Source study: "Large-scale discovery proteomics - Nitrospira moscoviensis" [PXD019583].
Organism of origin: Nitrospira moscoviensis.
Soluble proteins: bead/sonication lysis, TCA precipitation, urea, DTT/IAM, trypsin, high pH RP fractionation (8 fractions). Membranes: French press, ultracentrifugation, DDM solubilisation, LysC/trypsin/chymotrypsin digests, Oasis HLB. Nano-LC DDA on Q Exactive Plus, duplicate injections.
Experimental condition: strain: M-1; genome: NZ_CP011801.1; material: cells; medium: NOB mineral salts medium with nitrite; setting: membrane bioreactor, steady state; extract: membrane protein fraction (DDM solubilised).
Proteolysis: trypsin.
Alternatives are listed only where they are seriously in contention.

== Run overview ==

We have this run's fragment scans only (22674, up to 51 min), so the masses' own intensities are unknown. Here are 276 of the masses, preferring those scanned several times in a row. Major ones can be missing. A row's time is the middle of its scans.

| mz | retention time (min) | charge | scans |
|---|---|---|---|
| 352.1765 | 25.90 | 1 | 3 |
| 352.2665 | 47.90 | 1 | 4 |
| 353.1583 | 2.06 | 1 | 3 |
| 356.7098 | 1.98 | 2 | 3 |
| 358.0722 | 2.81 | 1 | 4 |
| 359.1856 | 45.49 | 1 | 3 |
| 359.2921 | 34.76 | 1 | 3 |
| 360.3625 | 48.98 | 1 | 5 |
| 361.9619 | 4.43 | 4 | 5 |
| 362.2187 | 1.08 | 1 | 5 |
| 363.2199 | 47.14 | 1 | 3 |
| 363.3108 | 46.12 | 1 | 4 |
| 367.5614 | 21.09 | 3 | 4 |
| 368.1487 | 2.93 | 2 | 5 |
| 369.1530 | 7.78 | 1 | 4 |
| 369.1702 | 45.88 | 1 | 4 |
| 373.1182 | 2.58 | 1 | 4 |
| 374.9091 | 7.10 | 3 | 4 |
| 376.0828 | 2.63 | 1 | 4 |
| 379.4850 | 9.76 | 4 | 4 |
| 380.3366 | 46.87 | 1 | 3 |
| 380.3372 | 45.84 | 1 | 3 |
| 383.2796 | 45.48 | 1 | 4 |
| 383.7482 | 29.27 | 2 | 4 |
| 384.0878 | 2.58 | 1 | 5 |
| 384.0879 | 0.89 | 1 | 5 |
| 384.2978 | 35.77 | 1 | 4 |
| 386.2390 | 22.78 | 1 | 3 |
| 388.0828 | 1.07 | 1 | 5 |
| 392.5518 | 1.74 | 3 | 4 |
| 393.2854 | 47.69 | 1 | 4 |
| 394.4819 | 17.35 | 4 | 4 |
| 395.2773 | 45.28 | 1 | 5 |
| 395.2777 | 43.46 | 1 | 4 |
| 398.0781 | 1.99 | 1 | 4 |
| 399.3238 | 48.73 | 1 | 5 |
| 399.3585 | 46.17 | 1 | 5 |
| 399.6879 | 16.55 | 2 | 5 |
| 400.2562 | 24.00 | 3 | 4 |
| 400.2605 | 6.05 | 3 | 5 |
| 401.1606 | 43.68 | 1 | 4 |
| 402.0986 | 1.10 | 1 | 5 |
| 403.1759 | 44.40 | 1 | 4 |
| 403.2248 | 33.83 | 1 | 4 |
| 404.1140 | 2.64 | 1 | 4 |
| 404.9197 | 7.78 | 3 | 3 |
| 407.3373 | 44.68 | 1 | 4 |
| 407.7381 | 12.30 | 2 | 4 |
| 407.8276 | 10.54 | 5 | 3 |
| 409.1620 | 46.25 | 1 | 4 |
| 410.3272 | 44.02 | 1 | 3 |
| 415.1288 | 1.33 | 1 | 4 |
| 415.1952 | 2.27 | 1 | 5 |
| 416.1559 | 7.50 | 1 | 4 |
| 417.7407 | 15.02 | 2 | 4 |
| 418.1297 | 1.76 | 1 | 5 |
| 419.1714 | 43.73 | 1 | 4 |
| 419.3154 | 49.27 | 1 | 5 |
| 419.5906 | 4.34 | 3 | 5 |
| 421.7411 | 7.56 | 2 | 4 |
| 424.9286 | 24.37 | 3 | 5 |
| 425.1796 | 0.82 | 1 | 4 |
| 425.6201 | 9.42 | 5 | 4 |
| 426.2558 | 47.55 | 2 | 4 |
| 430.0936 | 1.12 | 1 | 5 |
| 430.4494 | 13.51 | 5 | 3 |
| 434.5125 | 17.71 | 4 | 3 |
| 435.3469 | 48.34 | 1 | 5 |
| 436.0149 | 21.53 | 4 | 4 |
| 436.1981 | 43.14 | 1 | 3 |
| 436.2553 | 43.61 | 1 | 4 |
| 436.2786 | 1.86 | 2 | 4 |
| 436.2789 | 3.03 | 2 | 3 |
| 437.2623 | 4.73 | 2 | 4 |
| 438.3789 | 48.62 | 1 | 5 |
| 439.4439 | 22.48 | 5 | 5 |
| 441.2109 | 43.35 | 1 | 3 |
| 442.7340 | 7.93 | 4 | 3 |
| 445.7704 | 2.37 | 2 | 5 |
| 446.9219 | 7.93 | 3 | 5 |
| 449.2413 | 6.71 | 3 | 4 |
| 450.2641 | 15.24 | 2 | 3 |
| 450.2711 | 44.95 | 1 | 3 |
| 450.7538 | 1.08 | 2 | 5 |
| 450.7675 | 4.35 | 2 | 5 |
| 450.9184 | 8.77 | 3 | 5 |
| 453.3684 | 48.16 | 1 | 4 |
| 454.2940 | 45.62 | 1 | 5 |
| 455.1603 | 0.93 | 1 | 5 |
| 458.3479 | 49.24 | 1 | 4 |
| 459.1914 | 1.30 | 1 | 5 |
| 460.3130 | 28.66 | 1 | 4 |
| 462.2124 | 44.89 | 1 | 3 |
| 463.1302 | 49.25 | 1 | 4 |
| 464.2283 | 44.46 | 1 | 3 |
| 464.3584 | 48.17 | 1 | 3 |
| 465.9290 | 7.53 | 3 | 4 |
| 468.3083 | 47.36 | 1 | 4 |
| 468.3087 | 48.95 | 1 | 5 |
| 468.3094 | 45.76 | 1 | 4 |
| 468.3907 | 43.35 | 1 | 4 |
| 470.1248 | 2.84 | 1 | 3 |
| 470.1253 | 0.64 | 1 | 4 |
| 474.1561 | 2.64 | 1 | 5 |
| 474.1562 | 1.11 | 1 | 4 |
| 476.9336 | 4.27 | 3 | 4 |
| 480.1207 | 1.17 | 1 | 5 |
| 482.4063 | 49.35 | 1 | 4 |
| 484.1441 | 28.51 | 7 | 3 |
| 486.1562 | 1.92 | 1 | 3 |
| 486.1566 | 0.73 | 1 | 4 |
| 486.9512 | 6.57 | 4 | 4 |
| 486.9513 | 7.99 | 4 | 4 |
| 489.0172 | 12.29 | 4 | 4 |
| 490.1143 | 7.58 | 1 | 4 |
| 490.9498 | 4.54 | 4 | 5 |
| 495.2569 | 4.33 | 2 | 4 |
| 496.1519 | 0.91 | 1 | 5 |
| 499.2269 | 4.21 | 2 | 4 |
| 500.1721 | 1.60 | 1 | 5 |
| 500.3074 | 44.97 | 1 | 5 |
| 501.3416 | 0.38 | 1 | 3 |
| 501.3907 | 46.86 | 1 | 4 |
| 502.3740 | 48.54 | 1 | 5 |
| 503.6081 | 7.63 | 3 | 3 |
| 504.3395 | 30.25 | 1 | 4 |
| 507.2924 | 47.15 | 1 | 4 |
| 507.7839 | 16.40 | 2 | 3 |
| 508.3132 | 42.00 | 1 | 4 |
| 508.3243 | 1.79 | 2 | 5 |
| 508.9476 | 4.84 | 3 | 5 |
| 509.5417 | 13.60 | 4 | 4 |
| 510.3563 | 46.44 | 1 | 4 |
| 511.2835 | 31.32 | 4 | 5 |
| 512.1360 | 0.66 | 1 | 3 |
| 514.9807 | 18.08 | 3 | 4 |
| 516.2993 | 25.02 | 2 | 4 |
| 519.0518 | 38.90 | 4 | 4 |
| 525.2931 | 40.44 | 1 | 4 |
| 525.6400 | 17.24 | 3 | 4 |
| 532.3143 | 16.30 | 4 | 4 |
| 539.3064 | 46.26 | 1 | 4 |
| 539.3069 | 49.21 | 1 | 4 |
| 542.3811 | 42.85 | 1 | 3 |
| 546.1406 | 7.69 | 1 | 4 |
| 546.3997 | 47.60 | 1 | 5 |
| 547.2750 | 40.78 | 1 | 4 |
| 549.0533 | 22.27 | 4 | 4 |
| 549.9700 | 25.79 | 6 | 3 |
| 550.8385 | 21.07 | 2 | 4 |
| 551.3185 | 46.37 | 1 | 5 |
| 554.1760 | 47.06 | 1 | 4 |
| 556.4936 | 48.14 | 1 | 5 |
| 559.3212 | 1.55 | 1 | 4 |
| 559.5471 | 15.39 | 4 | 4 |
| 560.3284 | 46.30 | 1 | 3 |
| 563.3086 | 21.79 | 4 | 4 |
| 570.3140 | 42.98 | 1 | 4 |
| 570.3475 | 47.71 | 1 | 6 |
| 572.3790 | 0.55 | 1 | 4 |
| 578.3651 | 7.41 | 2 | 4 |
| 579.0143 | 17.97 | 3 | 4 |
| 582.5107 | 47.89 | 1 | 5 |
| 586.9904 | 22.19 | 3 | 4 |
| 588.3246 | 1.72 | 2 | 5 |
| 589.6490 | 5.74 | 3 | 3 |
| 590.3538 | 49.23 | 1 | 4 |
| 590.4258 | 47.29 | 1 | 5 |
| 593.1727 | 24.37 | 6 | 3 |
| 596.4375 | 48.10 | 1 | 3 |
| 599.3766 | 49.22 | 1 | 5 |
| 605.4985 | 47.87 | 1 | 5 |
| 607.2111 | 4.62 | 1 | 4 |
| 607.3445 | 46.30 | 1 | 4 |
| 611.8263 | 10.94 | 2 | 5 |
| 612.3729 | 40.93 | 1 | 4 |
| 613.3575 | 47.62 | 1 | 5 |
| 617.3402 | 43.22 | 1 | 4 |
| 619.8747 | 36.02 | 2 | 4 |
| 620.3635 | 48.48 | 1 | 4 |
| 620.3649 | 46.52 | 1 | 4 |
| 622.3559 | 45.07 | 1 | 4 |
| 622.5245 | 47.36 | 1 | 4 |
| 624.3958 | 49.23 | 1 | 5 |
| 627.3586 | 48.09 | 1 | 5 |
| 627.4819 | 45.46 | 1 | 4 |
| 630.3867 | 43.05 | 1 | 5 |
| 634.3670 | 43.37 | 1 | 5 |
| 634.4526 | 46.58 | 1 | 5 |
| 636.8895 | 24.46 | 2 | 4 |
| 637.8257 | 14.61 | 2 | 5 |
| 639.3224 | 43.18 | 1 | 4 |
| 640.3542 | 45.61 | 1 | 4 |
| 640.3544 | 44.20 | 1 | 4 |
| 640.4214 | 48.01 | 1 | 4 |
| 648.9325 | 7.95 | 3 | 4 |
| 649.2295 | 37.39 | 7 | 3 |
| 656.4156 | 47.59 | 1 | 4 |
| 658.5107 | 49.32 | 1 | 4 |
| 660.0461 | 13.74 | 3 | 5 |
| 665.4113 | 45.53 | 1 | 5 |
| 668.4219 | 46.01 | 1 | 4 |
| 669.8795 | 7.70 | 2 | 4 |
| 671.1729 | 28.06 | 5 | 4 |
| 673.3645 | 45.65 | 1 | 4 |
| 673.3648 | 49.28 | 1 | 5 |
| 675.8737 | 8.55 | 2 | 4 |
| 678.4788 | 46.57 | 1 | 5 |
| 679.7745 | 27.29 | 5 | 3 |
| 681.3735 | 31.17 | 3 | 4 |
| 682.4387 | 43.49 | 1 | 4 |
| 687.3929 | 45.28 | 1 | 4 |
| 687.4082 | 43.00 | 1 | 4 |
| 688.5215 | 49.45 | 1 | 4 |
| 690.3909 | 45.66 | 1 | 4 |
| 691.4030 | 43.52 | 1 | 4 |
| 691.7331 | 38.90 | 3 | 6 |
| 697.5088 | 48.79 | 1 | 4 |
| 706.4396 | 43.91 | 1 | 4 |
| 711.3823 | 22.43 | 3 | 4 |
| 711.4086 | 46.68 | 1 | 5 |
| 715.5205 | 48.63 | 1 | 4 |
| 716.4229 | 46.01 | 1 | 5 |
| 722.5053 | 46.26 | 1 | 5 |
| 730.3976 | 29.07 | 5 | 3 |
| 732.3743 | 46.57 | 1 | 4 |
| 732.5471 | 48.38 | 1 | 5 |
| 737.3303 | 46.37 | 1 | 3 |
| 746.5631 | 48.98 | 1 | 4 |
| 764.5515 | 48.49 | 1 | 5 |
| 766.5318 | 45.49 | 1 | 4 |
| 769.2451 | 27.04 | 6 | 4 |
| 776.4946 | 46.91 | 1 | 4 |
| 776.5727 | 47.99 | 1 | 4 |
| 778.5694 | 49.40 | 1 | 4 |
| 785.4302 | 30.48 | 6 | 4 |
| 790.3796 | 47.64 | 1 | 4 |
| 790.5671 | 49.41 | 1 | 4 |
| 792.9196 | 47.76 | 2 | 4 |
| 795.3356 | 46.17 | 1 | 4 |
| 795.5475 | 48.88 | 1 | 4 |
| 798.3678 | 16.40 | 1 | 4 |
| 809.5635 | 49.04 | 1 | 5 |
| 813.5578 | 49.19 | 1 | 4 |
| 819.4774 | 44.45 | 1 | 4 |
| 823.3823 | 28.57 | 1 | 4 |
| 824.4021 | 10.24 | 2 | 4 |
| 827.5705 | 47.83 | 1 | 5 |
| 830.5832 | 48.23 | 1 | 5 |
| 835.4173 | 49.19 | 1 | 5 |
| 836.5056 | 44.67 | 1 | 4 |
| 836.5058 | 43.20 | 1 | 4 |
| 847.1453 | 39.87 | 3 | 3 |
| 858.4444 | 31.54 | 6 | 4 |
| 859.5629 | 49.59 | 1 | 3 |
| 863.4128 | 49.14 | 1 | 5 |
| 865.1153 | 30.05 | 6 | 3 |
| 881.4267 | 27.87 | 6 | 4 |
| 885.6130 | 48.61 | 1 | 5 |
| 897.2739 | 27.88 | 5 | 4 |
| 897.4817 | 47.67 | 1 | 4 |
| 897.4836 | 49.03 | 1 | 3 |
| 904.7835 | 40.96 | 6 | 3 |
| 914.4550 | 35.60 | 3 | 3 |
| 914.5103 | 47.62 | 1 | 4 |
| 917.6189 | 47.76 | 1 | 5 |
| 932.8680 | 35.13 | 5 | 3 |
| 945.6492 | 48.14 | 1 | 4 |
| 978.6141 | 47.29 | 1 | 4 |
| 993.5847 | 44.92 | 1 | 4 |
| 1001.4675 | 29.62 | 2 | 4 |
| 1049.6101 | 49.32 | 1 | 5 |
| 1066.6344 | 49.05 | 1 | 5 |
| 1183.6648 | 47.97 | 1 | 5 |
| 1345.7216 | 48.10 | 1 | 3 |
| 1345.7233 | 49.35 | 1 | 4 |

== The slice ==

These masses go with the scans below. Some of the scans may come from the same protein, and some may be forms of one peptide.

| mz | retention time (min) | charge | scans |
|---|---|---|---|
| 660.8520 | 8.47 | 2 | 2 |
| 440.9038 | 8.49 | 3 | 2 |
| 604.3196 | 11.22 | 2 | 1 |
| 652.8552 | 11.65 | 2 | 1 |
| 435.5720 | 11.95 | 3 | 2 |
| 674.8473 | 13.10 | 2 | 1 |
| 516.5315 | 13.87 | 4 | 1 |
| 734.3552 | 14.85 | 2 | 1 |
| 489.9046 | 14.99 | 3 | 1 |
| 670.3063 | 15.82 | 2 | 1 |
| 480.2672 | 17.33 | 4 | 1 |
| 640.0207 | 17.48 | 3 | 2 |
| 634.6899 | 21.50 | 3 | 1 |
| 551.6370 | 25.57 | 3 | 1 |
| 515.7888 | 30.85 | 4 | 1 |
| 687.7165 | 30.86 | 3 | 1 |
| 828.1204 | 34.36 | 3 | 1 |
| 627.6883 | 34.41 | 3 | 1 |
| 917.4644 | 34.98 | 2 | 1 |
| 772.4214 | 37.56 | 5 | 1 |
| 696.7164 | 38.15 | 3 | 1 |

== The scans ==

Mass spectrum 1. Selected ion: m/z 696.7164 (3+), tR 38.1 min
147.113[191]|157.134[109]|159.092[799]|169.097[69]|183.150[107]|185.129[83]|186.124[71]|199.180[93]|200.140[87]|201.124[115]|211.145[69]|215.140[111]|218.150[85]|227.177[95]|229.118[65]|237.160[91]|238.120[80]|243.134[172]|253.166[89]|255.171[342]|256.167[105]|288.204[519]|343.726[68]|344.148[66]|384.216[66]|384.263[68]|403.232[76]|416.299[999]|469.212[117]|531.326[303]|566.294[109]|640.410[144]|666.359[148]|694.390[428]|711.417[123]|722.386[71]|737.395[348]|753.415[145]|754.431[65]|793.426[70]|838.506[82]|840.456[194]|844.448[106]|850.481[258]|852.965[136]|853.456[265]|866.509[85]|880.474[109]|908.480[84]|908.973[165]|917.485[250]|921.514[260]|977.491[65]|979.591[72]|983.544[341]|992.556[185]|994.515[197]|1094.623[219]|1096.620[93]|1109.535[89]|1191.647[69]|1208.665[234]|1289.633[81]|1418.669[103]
Possible identities: {"(fo)-ILENVRILDNWYDLRK": 0.80}
Ion assignments: 147.11 is y1, 159.09 is imm W, 200.14 is y3-17^2, 201.12 is internal-LD-28, 215.14 is internal-LE-28, 227.18 is a2, 229.12 is internal-LD, 237.16 is b2-18, 243.13 is internal-LE, 255.17 is b2, 384.22 is b3, 416.30 is y3, 531.33 is y4, 694.39 is y5, 844.45 is y13-17^2, 852.97 is y13^2, 866.51 is b7, 880.47 is y6, 908.48 is y14-18^2, 908.97 is y14-17^2, 917.49 is y14^2, 977.49 is y7-17, 979.59 is b8, 994.52 is y7, 1094.62 is b9, 1109.54 is y8, 1191.65 is b10-17, 1208.67 is b10

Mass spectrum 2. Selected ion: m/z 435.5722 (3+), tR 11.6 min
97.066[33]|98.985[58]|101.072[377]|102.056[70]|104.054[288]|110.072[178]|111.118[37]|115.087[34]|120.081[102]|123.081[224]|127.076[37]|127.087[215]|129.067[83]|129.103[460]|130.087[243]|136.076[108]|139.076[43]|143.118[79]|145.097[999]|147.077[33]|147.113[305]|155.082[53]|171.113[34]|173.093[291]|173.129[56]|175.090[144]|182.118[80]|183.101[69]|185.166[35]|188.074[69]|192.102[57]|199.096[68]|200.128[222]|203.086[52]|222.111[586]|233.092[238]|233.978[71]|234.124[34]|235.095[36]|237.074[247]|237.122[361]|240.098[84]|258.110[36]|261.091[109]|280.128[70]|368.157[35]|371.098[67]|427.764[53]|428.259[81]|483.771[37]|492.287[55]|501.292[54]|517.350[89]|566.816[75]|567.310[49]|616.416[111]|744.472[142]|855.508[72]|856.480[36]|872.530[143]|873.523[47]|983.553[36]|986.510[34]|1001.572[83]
Possible identities: {"TAMEQQVRTLK": 0.99}
Ion assignments: 101.07 is imm Q, 102.06 is imm E, 104.05 is imm M, 129.10 is y1-18, 130.09 is y1-17, 145.10 is a2, 147.11 is y1, 155.08 is b2-18, 173.09 is b2, 427.76 is y7-18^2, 428.26 is y7-17^2, 492.29 is y8-18^2, 501.29 is y8^2, 517.35 is y4, 566.82 is y9^2, 616.42 is y5, 744.47 is y6, 855.51 is y7-17, 872.53 is y7, 983.55 is y8-18, 1001.57 is y8

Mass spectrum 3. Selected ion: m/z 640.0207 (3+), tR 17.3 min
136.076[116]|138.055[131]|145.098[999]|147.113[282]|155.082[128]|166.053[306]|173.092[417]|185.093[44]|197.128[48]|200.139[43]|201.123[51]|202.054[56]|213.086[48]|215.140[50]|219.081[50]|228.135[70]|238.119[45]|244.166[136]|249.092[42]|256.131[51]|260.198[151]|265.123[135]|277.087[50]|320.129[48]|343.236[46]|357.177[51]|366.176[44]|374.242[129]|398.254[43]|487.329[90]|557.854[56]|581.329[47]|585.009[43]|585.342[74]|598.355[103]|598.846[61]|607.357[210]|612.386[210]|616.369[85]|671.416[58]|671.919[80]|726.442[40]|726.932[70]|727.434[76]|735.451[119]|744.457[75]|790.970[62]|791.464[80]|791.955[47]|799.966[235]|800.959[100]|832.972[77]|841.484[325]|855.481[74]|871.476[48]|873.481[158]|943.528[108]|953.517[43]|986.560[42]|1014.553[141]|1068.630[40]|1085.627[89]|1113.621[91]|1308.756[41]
Relative to scan 2, the neutral mass is about 613.35 Da heavier. Shared peaks include that scan's b2 and y1. Moved by the same mass, divided by the ion's charge: that scan's y9^2 to 873.48 (y14^2 here).
Possible identities: {"TAM(ox)EQQVRTLKELNLK": 0.99}
Ion assignments: 145.10 is a2, 147.11 is y1, 155.08 is b2-18, 173.09 is b2, 197.13 is internal-TL-18, 200.14 is internal-QV-28, 215.14 is internal-TL, 219.08 is internal-AM(ox), 228.14 is internal-QV, 244.17 is y4^2, 249.09 is internal-M(ox)E-28, 256.13 is b3-64, 260.20 is y2, 277.09 is internal-M(ox)E, 320.13 is b3, 343.24 is internal-TLK, 357.18 is internal-ELN, 374.24 is y3, 487.33 is y4, 557.85 is y9^2, 598.36 is y5-18, 616.37 is y5, 671.42 is y11^2, 671.92 is y11^2+i, 726.44 is y6-18, 726.93 is y12-17^2, 727.43 is y6-17, 735.45 is y12^2, 744.46 is y6, 790.97 is y13-18^2, 791.46 is y13-17^2, 799.97 is y13^2, 841.48 is y14-64^2, 873.48 is y14^2

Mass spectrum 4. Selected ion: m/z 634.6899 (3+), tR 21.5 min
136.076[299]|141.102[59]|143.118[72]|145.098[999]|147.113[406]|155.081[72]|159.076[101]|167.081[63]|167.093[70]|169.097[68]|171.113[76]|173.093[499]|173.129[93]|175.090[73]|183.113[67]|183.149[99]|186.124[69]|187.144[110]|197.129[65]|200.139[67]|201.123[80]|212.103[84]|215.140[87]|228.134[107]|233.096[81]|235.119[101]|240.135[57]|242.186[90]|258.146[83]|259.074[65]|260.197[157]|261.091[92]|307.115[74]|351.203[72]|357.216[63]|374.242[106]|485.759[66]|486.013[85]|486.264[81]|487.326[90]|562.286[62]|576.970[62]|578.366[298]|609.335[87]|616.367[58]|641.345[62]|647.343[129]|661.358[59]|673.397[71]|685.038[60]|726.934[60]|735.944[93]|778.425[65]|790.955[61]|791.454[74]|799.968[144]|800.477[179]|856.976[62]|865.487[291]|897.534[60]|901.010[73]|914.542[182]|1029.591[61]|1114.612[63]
Relative to scan 3, the neutral mass is about 15.99 Da lighter. Shared peaks include scan 3's b2, y1, y2, y3, y4, y5 and y13^2. Moved by the same mass, divided by the ion's charge: scan 3's y14^2 to 865.49.
Possible identities: {"TAMEQQVRTLKELNLK": 0.99}
Ion assignments: 145.10 is a2, 147.11 is y1, 155.08 is b2-18, 173.09 is b2, 187.14 is internal-TL-28, 197.13 is internal-TL-18, 200.14 is internal-QV-28, 215.14 is internal-TL, 228.13 is internal-QV, 233.10 is internal-ME-28, 240.14 is internal-KE-18, 242.19 is y2-18, 258.15 is internal-KE, 260.20 is y2, 261.09 is internal-ME, 357.22 is y3-17, 374.24 is y3, 487.33 is y4, 616.37 is y5, 726.93 is y12-17^2, 790.96 is y13-18^2, 791.45 is y13-17^2, 799.97 is y13^2, 800.48 is y13^2+i, 856.98 is y14-17^2, 865.49 is y14^2, 901.01 is y15^2

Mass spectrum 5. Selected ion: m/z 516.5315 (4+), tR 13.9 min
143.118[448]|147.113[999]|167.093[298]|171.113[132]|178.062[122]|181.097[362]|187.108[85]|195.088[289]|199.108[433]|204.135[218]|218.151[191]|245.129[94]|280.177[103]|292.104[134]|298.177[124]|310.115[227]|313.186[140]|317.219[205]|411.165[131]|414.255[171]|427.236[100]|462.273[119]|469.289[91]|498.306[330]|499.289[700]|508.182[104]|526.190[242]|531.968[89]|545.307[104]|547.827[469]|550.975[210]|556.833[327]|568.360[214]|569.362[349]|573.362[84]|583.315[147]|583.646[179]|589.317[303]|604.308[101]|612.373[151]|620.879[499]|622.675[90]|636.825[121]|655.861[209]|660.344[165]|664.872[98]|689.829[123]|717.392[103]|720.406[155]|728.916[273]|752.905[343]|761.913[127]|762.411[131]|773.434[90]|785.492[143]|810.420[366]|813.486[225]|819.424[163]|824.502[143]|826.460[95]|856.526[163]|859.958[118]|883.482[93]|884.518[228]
Possible identities: no confident match

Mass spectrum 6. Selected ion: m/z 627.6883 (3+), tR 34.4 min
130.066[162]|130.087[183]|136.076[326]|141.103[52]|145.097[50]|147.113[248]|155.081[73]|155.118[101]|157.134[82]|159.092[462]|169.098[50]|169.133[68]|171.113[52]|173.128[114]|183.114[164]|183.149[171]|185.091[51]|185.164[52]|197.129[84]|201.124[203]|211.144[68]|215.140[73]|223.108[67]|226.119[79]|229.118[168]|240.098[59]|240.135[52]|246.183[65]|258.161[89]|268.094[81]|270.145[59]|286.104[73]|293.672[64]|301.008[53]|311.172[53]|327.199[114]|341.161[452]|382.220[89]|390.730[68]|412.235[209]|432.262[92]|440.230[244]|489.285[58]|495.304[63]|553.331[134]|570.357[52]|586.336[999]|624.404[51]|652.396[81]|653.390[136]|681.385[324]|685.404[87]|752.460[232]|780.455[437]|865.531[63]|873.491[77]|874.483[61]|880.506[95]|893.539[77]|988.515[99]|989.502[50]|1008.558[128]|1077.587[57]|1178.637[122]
Possible identities: {"GAPRLWVLDSTVPGWVK": 0.99}
Ion assignments: 130.09 is y1-17, 141.10 is internal-AP-28, 147.11 is y1, 155.08 is internal-PG, 159.09 is imm W, 169.10 is internal-AP, 169.13 is internal-VP-28, 173.13 is internal-TV-28, 183.11 is internal-TV-18, 197.13 is internal-VP, 201.12 is internal-TV, 226.12 is b3, 229.12 is internal-LD, 246.18 is y2, 293.67 is y5^2, 341.16 is internal-PGW, 382.22 is b4, 390.73 is b7^2, 432.26 is y3, 440.23 is internal-VPGW, 489.29 is y4, 495.30 is b5, 586.34 is y5, 652.40 is internal-PRLWV, 653.39 is a6, 681.39 is b6, 685.40 is y6, 752.46 is a7, 780.46 is b7, 873.49 is y8, 893.54 is b8, 988.52 is y9, 1008.56 is b9, 1077.59 is b10-18, 1178.64 is b11-18

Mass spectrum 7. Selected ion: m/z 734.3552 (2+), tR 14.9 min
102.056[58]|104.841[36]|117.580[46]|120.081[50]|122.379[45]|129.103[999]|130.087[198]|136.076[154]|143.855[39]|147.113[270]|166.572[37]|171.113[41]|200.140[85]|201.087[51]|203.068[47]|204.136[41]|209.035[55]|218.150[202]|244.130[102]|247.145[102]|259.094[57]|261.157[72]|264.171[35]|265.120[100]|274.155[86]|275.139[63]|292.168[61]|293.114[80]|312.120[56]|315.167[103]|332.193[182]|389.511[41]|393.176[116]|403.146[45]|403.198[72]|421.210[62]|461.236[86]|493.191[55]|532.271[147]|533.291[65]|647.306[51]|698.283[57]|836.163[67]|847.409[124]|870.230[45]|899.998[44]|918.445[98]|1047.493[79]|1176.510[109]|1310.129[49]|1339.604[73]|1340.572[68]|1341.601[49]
Possible identities: {"KYEEALSDAENAK": 0.99}
Ion assignments: 102.06 is imm E, 129.10 is y1-18, 130.09 is y1-17, 136.08 is imm Y, 147.11 is y1, 200.14 is y2-18, 201.09 is internal-EA, 203.07 is internal-SD, 218.15 is y2, 259.09 is internal-EE, 264.17 is a2, 265.12 is internal-YE-28, 274.16 is b2-18, 275.14 is b2-17, 292.17 is b2, 293.11 is internal-YE, 315.17 is y3-17, 332.19 is y3, 403.15 is internal-SDAE, 403.20 is b3-18, 421.21 is b3, 461.24 is y4, 493.19 is internal-YEEA, 532.27 is y5, 647.31 is y6, 847.41 is y8, 918.45 is y9, 1047.49 is y10, 1339.60 is y12

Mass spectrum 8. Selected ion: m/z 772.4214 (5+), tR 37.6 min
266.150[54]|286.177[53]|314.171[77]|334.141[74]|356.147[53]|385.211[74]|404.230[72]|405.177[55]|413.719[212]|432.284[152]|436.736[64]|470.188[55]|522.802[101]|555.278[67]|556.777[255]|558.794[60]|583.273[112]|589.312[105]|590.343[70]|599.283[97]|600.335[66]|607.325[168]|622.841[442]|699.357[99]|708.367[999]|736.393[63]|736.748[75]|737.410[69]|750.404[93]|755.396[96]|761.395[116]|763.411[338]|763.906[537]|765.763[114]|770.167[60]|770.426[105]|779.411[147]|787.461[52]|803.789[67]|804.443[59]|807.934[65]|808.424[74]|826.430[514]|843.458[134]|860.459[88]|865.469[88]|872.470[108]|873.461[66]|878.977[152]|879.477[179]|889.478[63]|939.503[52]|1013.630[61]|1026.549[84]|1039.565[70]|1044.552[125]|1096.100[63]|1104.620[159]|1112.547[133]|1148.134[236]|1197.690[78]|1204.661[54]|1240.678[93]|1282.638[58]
Possible identities: {"ATPTGHTLPPAFADAISPTLRQLNEQDLINRIWAK via the M+2 peak": 0.90}
Ion assignments: 266.15 is internal-PPA, 334.14 is internal-FAD, 404.23 is y3, 405.18 is internal-AFAD, 599.28 is internal-PPAFAD, 607.33 is internal-PTGHTL, 736.75 is y18^3, 750.40 is y12^2, 761.40 is b8-18, 765.76 is y19^3, 770.43 is y6-17, 779.41 is b8, 787.46 is y6, 865.47 is y22^3, 1013.63 is y8, 1026.55 is y27^3, 1044.55 is b11, 1096.10 is y18-17^2, 1104.62 is y18^2, 1148.13 is y19^2

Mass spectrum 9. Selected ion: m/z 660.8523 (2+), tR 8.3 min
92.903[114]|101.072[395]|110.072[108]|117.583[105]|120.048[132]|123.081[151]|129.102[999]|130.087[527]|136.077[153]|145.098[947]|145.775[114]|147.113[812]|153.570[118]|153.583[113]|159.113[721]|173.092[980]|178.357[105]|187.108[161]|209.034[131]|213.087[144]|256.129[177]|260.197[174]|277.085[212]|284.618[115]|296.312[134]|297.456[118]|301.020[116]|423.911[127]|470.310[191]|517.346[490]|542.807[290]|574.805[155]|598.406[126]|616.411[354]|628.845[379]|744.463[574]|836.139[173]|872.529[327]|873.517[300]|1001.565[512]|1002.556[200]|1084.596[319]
Relative to scan 2, the neutral mass is about 16.00 Da heavier. Shared peaks include that scan's b2, y1, y4, y5, y6, y7 and y8. Shifted by that mass, divided by the ion's charge: that scan's y9^2 to 574.81.
Possible identities: {"TAM(ox)EQQVRTLK": 0.99}
Ion assignments: 101.07 is imm Q, 129.10 is y1-18, 130.09 is y1-17, 145.10 is a2, 147.11 is y1, 173.09 is b2, 256.13 is b3-64, 260.20 is y2, 277.09 is internal-M(ox)E, 470.31 is internal-VRTL, 517.35 is y4, 542.81 is y9-64^2, 574.81 is y9^2, 598.41 is y5-18, 616.41 is y5, 744.46 is y6, 872.53 is y7, 1001.57 is y8

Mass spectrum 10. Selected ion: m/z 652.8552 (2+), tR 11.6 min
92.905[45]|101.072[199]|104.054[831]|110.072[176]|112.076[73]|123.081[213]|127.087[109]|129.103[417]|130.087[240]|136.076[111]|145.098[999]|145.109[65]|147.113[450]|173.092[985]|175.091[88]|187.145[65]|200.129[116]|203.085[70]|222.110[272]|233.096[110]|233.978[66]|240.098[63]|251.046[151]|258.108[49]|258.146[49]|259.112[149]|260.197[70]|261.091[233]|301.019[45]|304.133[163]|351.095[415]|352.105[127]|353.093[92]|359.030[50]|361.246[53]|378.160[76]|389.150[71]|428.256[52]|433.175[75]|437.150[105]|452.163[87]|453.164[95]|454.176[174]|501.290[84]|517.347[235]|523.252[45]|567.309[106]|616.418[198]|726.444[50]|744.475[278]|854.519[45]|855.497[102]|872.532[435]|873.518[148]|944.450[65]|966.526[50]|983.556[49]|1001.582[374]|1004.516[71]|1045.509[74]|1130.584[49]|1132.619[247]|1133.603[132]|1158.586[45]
Same neutral mass as scan 2, in a different charge state and at about the same time. The peaks in common include scan 2's b2, y1, y4, y5, y6, y7, y8 and y8^2.
Possible identities: {"TAMEQQVRTLK": 0.99}
Ion assignments: 101.07 is imm Q, 104.05 is imm M, 129.10 is y1-18, 130.09 is y1-17, 145.10 is a2, 147.11 is y1, 173.09 is b2, 175.09 is internal-AM-28, 203.09 is internal-AM, 233.10 is internal-ME-28, 240.10 is internal-EQ-18, 258.11 is internal-EQ, 260.20 is y2, 261.09 is internal-ME, 304.13 is b3, 361.25 is y3, 389.15 is internal-MEQ, 428.26 is y7-17^2, 433.18 is b4, 501.29 is y8^2, 517.35 is y4, 616.42 is y5, 744.48 is y6, 854.52 is y7-18, 855.50 is y7-17, 872.53 is y7, 983.56 is y8-18, 1001.58 is y8, 1045.51 is b9, 1132.62 is y9, 1158.59 is b10

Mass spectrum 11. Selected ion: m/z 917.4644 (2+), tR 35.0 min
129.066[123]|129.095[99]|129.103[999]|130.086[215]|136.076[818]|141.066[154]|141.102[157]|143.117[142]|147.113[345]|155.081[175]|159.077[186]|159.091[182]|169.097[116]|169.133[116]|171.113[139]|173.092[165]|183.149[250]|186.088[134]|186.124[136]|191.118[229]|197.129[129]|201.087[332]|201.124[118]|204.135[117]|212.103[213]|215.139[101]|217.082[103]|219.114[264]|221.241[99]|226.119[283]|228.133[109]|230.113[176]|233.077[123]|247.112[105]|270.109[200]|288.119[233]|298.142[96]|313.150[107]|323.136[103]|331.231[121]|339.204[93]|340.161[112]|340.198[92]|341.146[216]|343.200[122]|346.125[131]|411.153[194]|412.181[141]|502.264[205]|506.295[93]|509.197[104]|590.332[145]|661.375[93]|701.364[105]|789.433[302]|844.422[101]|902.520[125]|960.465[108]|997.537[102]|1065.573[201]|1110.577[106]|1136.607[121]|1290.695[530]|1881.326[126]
Possible identities: {"AESAANPGAYLGAAMGALAK": 0.99}
Ion assignments: 129.10 is y1-18, 130.09 is y1-17, 136.08 is imm Y, 147.11 is y1, 173.09 is a2, 201.09 is b2, 201.12 is y2-17, 212.10 is internal-SAA-18, 226.12 is internal-PGA, 230.11 is internal-SAA, 270.11 is b3-18, 288.12 is b3, 331.23 is y3, 340.16 is internal-ANPG, 341.15 is b4-18, 412.18 is b5-18, 502.26 is internal-PGAYL, 590.33 is y6, 661.38 is y7, 789.43 is y9, 902.52 is y10, 1065.57 is y11, 1136.61 is y12, 1290.70 is y14

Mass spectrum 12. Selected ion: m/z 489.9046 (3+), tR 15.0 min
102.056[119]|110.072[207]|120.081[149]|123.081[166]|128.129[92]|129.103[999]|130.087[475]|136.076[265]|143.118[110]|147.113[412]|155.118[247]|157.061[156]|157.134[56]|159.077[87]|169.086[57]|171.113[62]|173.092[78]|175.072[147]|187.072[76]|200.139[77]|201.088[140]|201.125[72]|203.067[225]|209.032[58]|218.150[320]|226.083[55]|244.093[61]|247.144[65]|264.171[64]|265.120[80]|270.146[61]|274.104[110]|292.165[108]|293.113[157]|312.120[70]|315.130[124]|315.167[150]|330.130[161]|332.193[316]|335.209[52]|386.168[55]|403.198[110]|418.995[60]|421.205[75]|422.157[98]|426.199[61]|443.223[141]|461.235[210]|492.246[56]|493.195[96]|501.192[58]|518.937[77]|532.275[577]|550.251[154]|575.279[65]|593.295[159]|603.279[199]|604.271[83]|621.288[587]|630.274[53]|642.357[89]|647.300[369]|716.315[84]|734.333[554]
Same neutral mass as scan 7, at another charge and at about the same time. Recurring here: scan 7's b2, b3, y1, y2, y3, y4, y5 and y6.
Possible identities: {"KYEEALSDAENAK": 0.99}
Ion assignments: 102.06 is imm E, 129.10 is y1-18, 130.09 is y1-17, 136.08 is imm Y, 147.11 is y1, 159.08 is internal-DA-28, 173.09 is internal-EA-28, 175.07 is internal-SD-28, 187.07 is internal-DA, 200.14 is y2-18, 201.09 is internal-EA, 201.13 is y2-17, 203.07 is internal-SD, 218.15 is y2, 226.08 is internal-EN-18, 244.09 is internal-EN, 264.17 is a2, 265.12 is internal-YE-28, 274.10 is internal-SDA, 292.17 is b2, 293.11 is internal-YE, 312.12 is internal-EEA-18, 315.13 is internal-AEN, 315.17 is y3-17, 330.13 is internal-EEA, 332.19 is y3, 386.17 is internal-AENA, 403.20 is b3-18, 421.21 is b3, 422.16 is internal-YEE, 443.22 is y4-18, 461.24 is y4, 493.20 is internal-YEEA, 532.28 is y5, 550.25 is b4, 593.30 is a5, 603.28 is b5-18, 621.29 is b5, 630.27 is y6-17, 647.30 is y6, 716.32 is y7-18, 734.33 is y7

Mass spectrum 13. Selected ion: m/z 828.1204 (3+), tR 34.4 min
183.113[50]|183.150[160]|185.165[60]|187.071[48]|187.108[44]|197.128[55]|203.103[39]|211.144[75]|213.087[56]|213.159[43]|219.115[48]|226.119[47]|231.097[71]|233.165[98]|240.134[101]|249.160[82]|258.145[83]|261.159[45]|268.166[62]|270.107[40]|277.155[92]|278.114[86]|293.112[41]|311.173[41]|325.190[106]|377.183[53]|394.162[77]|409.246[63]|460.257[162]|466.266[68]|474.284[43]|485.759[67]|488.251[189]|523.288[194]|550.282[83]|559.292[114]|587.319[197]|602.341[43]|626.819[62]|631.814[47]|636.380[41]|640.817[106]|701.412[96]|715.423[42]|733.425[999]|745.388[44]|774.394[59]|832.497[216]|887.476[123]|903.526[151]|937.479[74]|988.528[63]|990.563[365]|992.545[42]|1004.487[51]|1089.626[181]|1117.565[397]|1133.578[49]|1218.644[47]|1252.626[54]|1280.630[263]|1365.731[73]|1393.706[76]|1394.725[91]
Possible identities: {"LFGRQVGETEYLVSAVPLGGYVK": 0.99}
Ion assignments: 183.15 is internal-PL-28, 185.17 is internal-LV-28, 187.07 is internal-GE, 187.11 is internal-VS, 197.13 is internal-VP, 203.10 is internal-ET-28, 211.14 is internal-PL, 213.09 is internal-ET-18, 213.16 is internal-LV, 231.10 is internal-ET, 233.17 is a2, 240.13 is internal-VSA-18, 249.16 is internal-YL-28, 258.15 is internal-VSA, 261.16 is b2, 268.17 is internal-AVP, 277.16 is internal-YL, 278.11 is internal-GGY, 293.11 is internal-EY, 325.19 is internal-PLGG, 377.18 is internal-GGYV, 394.16 is internal-TEY, 409.25 is y3, 466.27 is y4, 474.28 is b4, 485.76 is b9-18^2, 488.25 is internal-PLGGY, 523.29 is y5, 550.28 is b10-18^2, 559.29 is b10^2, 587.32 is internal-PLGGYV, 602.34 is b5, 631.81 is b11-18^2, 636.38 is y6, 640.82 is b11^2, 701.41 is b6, 733.43 is y7, 832.50 is y8, 887.48 is b8, 903.53 is y9, 988.53 is b9, 990.56 is y10, 1089.63 is y11, 1117.57 is b10, 1252.63 is a11, 1280.63 is b11, 1393.71 is b12

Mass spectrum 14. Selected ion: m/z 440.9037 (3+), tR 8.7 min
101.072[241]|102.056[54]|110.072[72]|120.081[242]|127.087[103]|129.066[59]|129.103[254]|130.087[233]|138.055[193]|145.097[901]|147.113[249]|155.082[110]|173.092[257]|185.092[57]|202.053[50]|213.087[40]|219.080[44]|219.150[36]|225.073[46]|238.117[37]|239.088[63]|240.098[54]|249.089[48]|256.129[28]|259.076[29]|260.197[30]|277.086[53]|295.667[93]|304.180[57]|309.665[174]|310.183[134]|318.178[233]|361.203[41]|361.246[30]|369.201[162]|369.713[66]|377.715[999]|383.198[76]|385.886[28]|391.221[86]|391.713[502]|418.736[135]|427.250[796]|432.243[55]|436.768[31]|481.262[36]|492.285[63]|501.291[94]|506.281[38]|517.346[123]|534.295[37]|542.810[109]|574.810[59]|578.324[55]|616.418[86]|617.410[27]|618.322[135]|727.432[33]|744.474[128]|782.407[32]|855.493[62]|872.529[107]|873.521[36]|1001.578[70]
The same neutral mass as scan 9, in a different charge state and at about the same time. Shared peaks include scan 9's y1, y2, y4, y5, y6, y7, y8 and y9^2.
Possible identities: {"TAM(ox)EQQVRTLK": 0.99}
Ion assignments: 101.07 is imm Q, 102.06 is imm E, 129.10 is y1-18, 130.09 is y1-17, 145.10 is a2, 147.11 is y1, 155.08 is b2-18, 173.09 is b2, 256.13 is b3-64, 260.20 is y2, 361.25 is y3, 436.77 is y7^2, 492.29 is y8-18^2, 501.29 is y8^2, 517.35 is y4, 542.81 is y9-64^2, 574.81 is y9^2, 616.42 is y5, 744.47 is y6, 872.53 is y7, 1001.58 is y8

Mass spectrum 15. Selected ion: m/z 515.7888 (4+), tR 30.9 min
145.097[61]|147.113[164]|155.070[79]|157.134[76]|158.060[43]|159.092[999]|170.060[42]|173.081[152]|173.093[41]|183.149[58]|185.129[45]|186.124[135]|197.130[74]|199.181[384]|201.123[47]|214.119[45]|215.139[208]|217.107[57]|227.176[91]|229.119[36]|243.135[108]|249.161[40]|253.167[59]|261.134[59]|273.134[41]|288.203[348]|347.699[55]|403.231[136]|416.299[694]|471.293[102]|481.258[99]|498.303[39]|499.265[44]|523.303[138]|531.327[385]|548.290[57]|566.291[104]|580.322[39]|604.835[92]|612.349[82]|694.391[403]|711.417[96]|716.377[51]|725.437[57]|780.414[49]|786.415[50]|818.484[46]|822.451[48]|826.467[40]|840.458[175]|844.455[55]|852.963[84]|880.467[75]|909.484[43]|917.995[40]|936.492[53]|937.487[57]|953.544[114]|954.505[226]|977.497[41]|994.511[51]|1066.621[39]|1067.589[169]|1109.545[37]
Possible identities: {"ILENVRILDNWYDLRK": 0.99}
Ion assignments: 147.11 is y1, 159.09 is imm W, 186.12 is internal-NV-28, 199.18 is a2, 201.12 is internal-LD-28, 214.12 is internal-NV, 215.14 is internal-LE-28, 227.18 is b2, 229.12 is internal-LD, 243.14 is internal-LE, 347.70 is y5^2, 416.30 is y3, 498.30 is internal-RILD, 499.27 is internal-ENVR, 531.33 is y4, 694.39 is y5, 725.44 is b6, 844.46 is y13-17^2, 852.96 is y13^2, 880.47 is y6, 994.51 is y7, 1066.62 is b9, 1109.55 is y8

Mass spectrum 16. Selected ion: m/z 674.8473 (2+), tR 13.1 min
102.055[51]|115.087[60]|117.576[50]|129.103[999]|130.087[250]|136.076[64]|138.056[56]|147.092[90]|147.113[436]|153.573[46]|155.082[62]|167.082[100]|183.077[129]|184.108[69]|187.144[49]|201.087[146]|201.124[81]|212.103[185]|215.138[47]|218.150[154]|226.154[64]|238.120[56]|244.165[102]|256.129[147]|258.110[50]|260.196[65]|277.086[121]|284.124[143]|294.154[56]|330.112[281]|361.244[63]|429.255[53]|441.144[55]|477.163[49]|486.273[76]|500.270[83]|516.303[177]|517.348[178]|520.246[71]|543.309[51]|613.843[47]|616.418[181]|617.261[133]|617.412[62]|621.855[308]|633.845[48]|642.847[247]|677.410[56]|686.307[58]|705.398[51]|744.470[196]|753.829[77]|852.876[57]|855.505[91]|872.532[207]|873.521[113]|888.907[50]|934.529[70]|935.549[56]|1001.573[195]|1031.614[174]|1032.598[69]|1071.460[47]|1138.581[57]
Compared with scan 9, the neutral mass is about 27.99 Da heavier. The peaks in common include that scan's y1, y2, y4, y5, y6, y7 and y8. Shifted by that mass: scan 9's b2 to 201.09.
Possible identities: {"(fo)-TAM(ox)EQQVRTLK": 0.85}
Ion assignments: 102.06 is a1, 129.10 is y1-18, 130.09 is y1-17, 147.11 is y1, 183.08 is b2-18, 201.09 is b2, 260.20 is y2, 284.12 is b3-64, 330.11 is b3-18, 361.24 is y3, 477.16 is b4, 517.35 is y4, 616.42 is y5, 642.85 is precursor-64^2, 744.47 is y6, 855.51 is y7-17, 872.53 is y7, 1001.57 is y8, 1138.58 is b10-64

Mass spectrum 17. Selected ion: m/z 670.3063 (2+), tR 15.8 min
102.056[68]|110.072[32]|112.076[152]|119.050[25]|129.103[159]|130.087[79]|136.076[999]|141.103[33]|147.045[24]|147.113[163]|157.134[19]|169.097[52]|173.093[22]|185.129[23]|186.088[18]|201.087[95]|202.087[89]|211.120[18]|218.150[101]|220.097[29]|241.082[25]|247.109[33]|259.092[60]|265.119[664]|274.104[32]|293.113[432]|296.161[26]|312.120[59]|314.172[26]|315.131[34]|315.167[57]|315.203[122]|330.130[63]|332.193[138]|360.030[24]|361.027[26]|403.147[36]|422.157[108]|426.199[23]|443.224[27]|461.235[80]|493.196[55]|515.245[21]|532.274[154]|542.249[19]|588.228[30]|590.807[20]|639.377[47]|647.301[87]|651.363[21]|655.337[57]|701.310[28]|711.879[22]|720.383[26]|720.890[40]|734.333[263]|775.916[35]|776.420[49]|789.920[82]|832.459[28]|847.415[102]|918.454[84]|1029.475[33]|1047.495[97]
Compared with scan 12, the neutral mass is about 128.09 Da lighter. Recurring here: that scan's y1, y2, y3, y4, y5, y6 and y7. Moved by the same mass: that scan's b3 to 293.11 (b2 here), b4 to 422.16 (b3 here), b5 to 493.20 (b4 here).
Possible identities: {"YEEALSDAENAK": 0.99}
Ion assignments: 102.06 is imm E, 129.10 is y1-18, 130.09 is y1-17, 136.08 is imm Y, 147.11 is y1, 157.13 is internal-AL-28, 173.09 is internal-EA-28, 185.13 is internal-AL, 186.09 is internal-NA, 201.09 is internal-EA, 218.15 is y2, 241.08 is internal-EE-18, 259.09 is internal-EE, 265.12 is a2, 274.10 is internal-SDA, 293.11 is b2, 296.16 is internal-EAL-18, 312.12 is internal-EEA-18, 314.17 is internal-EAL, 315.13 is internal-AEN, 315.17 is y3-17, 330.13 is internal-EEA, 332.19 is y3, 403.15 is internal-SDAE, 422.16 is b3, 443.22 is y4-18, 461.24 is y4, 493.20 is b4, 515.25 is y5-17, 532.27 is y5, 647.30 is y6, 734.33 is y7, 847.42 is y8, 918.45 is y9, 1047.50 is y10

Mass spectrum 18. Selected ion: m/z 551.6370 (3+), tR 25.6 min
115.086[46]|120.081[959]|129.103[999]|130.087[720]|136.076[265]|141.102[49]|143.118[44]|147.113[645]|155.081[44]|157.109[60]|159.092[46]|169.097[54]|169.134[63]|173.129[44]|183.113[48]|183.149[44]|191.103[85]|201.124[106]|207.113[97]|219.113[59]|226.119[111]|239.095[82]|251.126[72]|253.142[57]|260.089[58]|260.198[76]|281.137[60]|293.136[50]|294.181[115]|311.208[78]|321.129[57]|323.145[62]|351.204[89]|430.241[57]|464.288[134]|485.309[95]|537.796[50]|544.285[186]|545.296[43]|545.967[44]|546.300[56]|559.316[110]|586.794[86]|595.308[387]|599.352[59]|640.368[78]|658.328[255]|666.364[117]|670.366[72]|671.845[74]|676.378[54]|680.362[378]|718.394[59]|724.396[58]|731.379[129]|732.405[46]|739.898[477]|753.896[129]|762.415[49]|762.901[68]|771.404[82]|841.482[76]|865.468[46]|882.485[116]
Possible identities: {"RVSSNNIFRDLGFK": 0.99}
Ion assignments: 120.08 is imm F, 129.10 is y1-18, 130.09 is y1-17, 147.11 is y1, 207.11 is b4-17^2, 294.18 is y2, 351.20 is y3, 430.24 is b4, 464.29 is y4, 537.80 is b9^2, 544.29 is b5, 546.30 is y9-18^2, 586.79 is b10-17^2, 595.31 is b10^2, 658.33 is b6, 671.85 is b12-17^2, 680.36 is b12^2, 718.39 is y6-17, 739.90 is y13-18^2, 753.90 is b13^2, 882.49 is y7

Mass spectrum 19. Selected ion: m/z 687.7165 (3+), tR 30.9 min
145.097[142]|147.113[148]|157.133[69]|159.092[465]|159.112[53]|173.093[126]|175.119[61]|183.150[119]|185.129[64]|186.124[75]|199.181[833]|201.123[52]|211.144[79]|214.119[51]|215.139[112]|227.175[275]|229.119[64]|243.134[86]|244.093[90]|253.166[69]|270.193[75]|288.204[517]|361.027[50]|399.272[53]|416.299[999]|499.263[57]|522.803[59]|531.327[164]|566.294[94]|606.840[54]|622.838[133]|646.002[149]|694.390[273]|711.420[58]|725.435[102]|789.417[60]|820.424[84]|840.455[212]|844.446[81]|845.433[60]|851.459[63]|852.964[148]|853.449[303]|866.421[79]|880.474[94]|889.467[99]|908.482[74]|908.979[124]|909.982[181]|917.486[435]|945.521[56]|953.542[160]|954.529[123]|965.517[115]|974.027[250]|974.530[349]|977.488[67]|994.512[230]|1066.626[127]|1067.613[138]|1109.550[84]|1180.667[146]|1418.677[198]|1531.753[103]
Possible identities: {"ILENVRILDNWYDLRK via the M+1 peak": 0.99}
Ion assignments: 147.11 is y1, 159.09 is imm W, 186.12 is internal-NV-28, 199.18 is a2, 201.12 is internal-LD-28, 214.12 is internal-NV, 215.14 is internal-LE-28, 227.18 is b2, 229.12 is internal-LD, 243.13 is internal-LE, 244.09 is internal-EN, 270.19 is internal-RI, 399.27 is y3-17, 416.30 is y3, 499.26 is internal-ENVR, 531.33 is y4, 694.39 is y5, 725.44 is b6, 844.45 is y13-17^2, 852.96 is y13^2, 880.47 is y6, 908.48 is y14-18^2, 908.98 is y14-17^2, 917.49 is y14^2, 965.52 is y15-17^2, 974.03 is y15^2, 974.53 is y15^2+i, 977.49 is y7-17, 994.51 is y7, 1066.63 is b9, 1109.55 is y8, 1180.67 is b10

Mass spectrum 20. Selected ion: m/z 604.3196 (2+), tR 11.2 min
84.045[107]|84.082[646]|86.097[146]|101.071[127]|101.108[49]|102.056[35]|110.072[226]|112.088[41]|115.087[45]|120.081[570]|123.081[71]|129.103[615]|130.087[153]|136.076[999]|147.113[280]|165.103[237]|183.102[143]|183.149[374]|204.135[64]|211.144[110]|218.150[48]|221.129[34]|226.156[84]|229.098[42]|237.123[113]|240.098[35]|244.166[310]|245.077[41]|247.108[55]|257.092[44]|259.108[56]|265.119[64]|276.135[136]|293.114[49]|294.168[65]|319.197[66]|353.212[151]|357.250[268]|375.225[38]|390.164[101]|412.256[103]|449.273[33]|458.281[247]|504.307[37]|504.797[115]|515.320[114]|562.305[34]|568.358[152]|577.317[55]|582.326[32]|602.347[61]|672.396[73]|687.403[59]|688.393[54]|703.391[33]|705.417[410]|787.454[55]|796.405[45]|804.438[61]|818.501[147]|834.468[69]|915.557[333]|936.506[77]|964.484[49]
Possible identities: {"FQQTTSPVTAK": 0.99}
Ion assignments: 84.05 is imm Q-17, 84.08 is imm K-17, 101.07 is imm Q, 101.11 is imm K, 120.08 is imm F, 129.10 is y1-18, 130.09 is y1-17, 147.11 is y1, 218.15 is y2, 259.11 is b2-17, 276.14 is b2, 319.20 is y3, 515.32 is y5, 602.35 is y6, 703.39 is y7, 804.44 is y8

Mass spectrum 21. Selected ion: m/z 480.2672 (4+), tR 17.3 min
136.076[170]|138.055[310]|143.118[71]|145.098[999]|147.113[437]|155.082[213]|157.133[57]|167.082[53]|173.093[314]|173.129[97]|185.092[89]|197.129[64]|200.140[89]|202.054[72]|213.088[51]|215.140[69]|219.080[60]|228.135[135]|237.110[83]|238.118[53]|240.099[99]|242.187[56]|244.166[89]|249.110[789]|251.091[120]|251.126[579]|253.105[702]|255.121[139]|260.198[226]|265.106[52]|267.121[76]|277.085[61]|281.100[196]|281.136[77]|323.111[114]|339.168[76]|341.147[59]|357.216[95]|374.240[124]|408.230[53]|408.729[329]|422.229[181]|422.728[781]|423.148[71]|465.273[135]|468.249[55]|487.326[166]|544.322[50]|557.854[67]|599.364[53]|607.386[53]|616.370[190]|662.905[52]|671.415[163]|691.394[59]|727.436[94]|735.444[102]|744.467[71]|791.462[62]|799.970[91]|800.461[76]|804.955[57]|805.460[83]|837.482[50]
Same neutral mass as scan 3, in a different charge state and at about the same time. The peaks in common include scan 3's y4, y4^2, y5, y6, y9^2, y11^2, y12^2 and y13^2.
Possible identities: {"TAM(ox)EQQVRTLKELNLK": 0.99}
Ion assignments: 145.10 is a2, 147.11 is y1, 155.08 is b2-18, 173.09 is b2, 242.19 is y2-18, 244.17 is y4^2, 260.20 is y2, 357.22 is y3-17, 374.24 is y3, 487.33 is y4, 557.85 is y9^2, 607.39 is y10^2, 616.37 is y5, 662.91 is y11-17^2, 671.42 is y11^2, 727.44 is y6-17, 735.44 is y12^2, 744.47 is y6, 791.46 is y13-17^2, 799.97 is y13^2

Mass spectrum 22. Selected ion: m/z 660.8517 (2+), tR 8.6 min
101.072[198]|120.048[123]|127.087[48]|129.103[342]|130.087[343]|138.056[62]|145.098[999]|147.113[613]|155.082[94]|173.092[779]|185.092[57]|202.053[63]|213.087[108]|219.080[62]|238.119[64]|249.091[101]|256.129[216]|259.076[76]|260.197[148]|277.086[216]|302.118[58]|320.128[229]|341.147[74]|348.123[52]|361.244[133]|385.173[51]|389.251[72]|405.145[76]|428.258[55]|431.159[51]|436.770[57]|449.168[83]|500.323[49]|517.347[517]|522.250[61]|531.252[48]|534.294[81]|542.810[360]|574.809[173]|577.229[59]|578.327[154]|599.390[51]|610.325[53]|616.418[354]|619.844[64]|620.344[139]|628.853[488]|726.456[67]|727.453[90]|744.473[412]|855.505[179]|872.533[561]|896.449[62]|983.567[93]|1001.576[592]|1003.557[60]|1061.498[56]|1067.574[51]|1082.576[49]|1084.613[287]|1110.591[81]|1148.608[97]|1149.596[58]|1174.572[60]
The same neutral mass as scan 14, in a different charge state and at about the same time. The peaks in common include scan 14's y3, y4, y5, y6, y7, y7^2, y8 and y9^2.
Possible identities: {"TAM(ox)EQQVRTLK": 0.99}
Ion assignments: 101.07 is imm Q, 129.10 is y1-18, 130.09 is y1-17, 145.10 is a2, 147.11 is y1, 155.08 is b2-18, 173.09 is b2, 219.08 is internal-AM(ox), 249.09 is internal-M(ox)E-28, 256.13 is b3-64, 259.08 is internal-M(ox)E-18, 260.20 is y2, 277.09 is internal-M(ox)E, 302.12 is b3-18, 320.13 is b3, 348.12 is internal-AM(ox)E, 361.24 is y3, 385.17 is b4-64, 405.15 is internal-M(ox)EQ, 428.26 is y7-17^2, 431.16 is b4-18, 436.77 is y7^2, 449.17 is b4, 500.32 is y4-17, 517.35 is y4, 522.25 is b9-18^2, 531.25 is b9^2, 542.81 is y9-64^2, 574.81 is y9^2, 577.23 is b5, 578.33 is y10-64^2, 599.39 is y5-17, 610.33 is y10^2, 616.42 is y5, 628.85 is precursor-64^2, 726.46 is y6-18, 727.45 is y6-17, 744.47 is y6, 855.51 is y7-17, 872.53 is y7, 983.57 is y8-18, 1001.58 is y8, 1061.50 is b9, 1084.61 is y9-64, 1110.59 is b10-64, 1148.61 is y9

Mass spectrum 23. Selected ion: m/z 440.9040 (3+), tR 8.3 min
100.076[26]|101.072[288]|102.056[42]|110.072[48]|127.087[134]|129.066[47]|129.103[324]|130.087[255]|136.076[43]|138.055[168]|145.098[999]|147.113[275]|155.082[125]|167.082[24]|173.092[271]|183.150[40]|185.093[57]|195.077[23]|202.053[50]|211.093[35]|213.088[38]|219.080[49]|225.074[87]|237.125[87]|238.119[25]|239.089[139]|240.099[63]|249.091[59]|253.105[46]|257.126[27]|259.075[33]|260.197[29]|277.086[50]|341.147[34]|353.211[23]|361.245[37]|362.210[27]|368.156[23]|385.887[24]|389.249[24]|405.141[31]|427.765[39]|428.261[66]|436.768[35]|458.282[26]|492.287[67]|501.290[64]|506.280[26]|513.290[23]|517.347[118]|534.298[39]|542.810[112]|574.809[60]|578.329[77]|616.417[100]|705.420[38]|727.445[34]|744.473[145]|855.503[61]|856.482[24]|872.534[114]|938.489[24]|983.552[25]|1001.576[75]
Same neutral mass as scan 9, in a different charge state and at about the same time. Recurring here: scan 9's y1, y2, y4, y5, y6, y7, y8 and y9^2.
Possible identities: {"TAM(ox)EQQVRTLK": 0.99}
Ion assignments: 101.07 is imm Q, 102.06 is imm E, 129.10 is y1-18, 130.09 is y1-17, 145.10 is a2, 147.11 is y1, 155.08 is b2-18, 173.09 is b2, 219.08 is internal-AM(ox), 249.09 is internal-M(ox)E-28, 257.13 is internal-QQ, 259.08 is internal-M(ox)E-18, 260.20 is y2, 277.09 is internal-M(ox)E, 361.25 is y3, 427.77 is y7-18^2, 428.26 is y7-17^2, 436.77 is y7^2, 492.29 is y8-18^2, 501.29 is y8^2, 517.35 is y4, 542.81 is y9-64^2, 574.81 is y9^2, 616.42 is y5, 727.45 is y6-17, 744.47 is y6, 855.50 is y7-17, 872.53 is y7, 1001.58 is y8

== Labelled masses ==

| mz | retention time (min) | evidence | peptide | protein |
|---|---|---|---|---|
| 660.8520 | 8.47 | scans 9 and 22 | TAM(ox)EQQVRTLK | Uncharacterized protein (A0A0K2G8V4) |
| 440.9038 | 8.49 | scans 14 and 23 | TAM(ox)EQQVRTLK | Uncharacterized protein (A0A0K2G8V4) |
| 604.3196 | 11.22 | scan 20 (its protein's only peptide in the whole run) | FQQTTSPVTAK | Malto-oligosyltrehalose synthase (A0A0K2GH20) (rests on one peptide) |
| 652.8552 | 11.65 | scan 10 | TAMEQQVRTLK | Uncharacterized protein (A0A0K2G8V4) |
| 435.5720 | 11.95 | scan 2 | TAMEQQVRTLK | Uncharacterized protein (A0A0K2G8V4) |
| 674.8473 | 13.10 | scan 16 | (fo)-TAM(ox)EQQVRTLK | Uncharacterized protein (A0A0K2G8V4) |
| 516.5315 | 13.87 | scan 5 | unassigned | - |
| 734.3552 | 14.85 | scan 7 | KYEEALSDAENAK | Uncharacterized protein (A0A0K2G8V4) |
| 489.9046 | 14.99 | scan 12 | KYEEALSDAENAK | Uncharacterized protein (A0A0K2G8V4) |
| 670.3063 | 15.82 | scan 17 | YEEALSDAENAK | Uncharacterized protein (A0A0K2G8V4) |
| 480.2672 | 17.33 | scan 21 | TAM(ox)EQQVRTLKELNLK | Uncharacterized protein (A0A0K2G8V4) |
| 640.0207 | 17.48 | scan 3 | TAM(ox)EQQVRTLKELNLK | Uncharacterized protein (A0A0K2G8V4) |
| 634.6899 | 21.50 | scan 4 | TAMEQQVRTLKELNLK | Uncharacterized protein (A0A0K2G8V4) |
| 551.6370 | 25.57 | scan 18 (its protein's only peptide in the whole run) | RVSSNNIFRDLGFK | HTH cro/C1-type domain-containing protein (A0A0K2GBW7) (rests on one peptide) |
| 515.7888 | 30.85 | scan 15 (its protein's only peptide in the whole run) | ILENVRILDNWYDLRK | Lipoprotein LPP20-like domain-containing protein (A0A0K2GFE9) (rests on one peptide) |
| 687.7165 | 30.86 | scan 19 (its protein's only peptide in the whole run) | ILENVRILDNWYDLRK via the M+1 peak | Lipoprotein LPP20-like domain-containing protein (A0A0K2GFE9) (rests on one peptide) |
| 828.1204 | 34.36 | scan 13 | LFGRQVGETEYLVSAVPLGGYVK | ecfE |
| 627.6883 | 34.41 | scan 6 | GAPRLWVLDSTVPGWVK | Glucose-6-phosphate isomerase (A0A0K2G769) |
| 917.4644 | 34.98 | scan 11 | AESAANPGAYLGAAMGALAK | Glucose-6-phosphate isomerase (A0A0K2G769) |
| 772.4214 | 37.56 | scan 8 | ATPTGHTLPPAFADAISPTLRQLNEQDLINRIWAK via the M+2 peak | Glucose-6-phosphate isomerase (A0A0K2G769) |
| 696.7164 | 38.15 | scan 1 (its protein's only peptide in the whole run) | (fo)-ILENVRILDNWYDLRK (uncertain) | Lipoprotein LPP20-like domain-containing protein (A0A0K2GFE9), if the peptide is right (rests on one peptide) |

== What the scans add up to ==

- Scans 2, 3, 4, 7, 9, 10, 12, 14, 16, 17, 21, 22 and 23: 4 peptides of Uncharacterized protein (NITMOv2_0954, A0A0K2G8V4). These scans cover residues 24-36 and 47-62 of its 229 residues.
- Scans 6, 8 and 11: 3 peptides of Glucose-6-phosphate isomerase (NITMOv2_0275, A0A0K2G769). These scans cover residues 2-36, 107-123 and 239-258 of its 564 residues.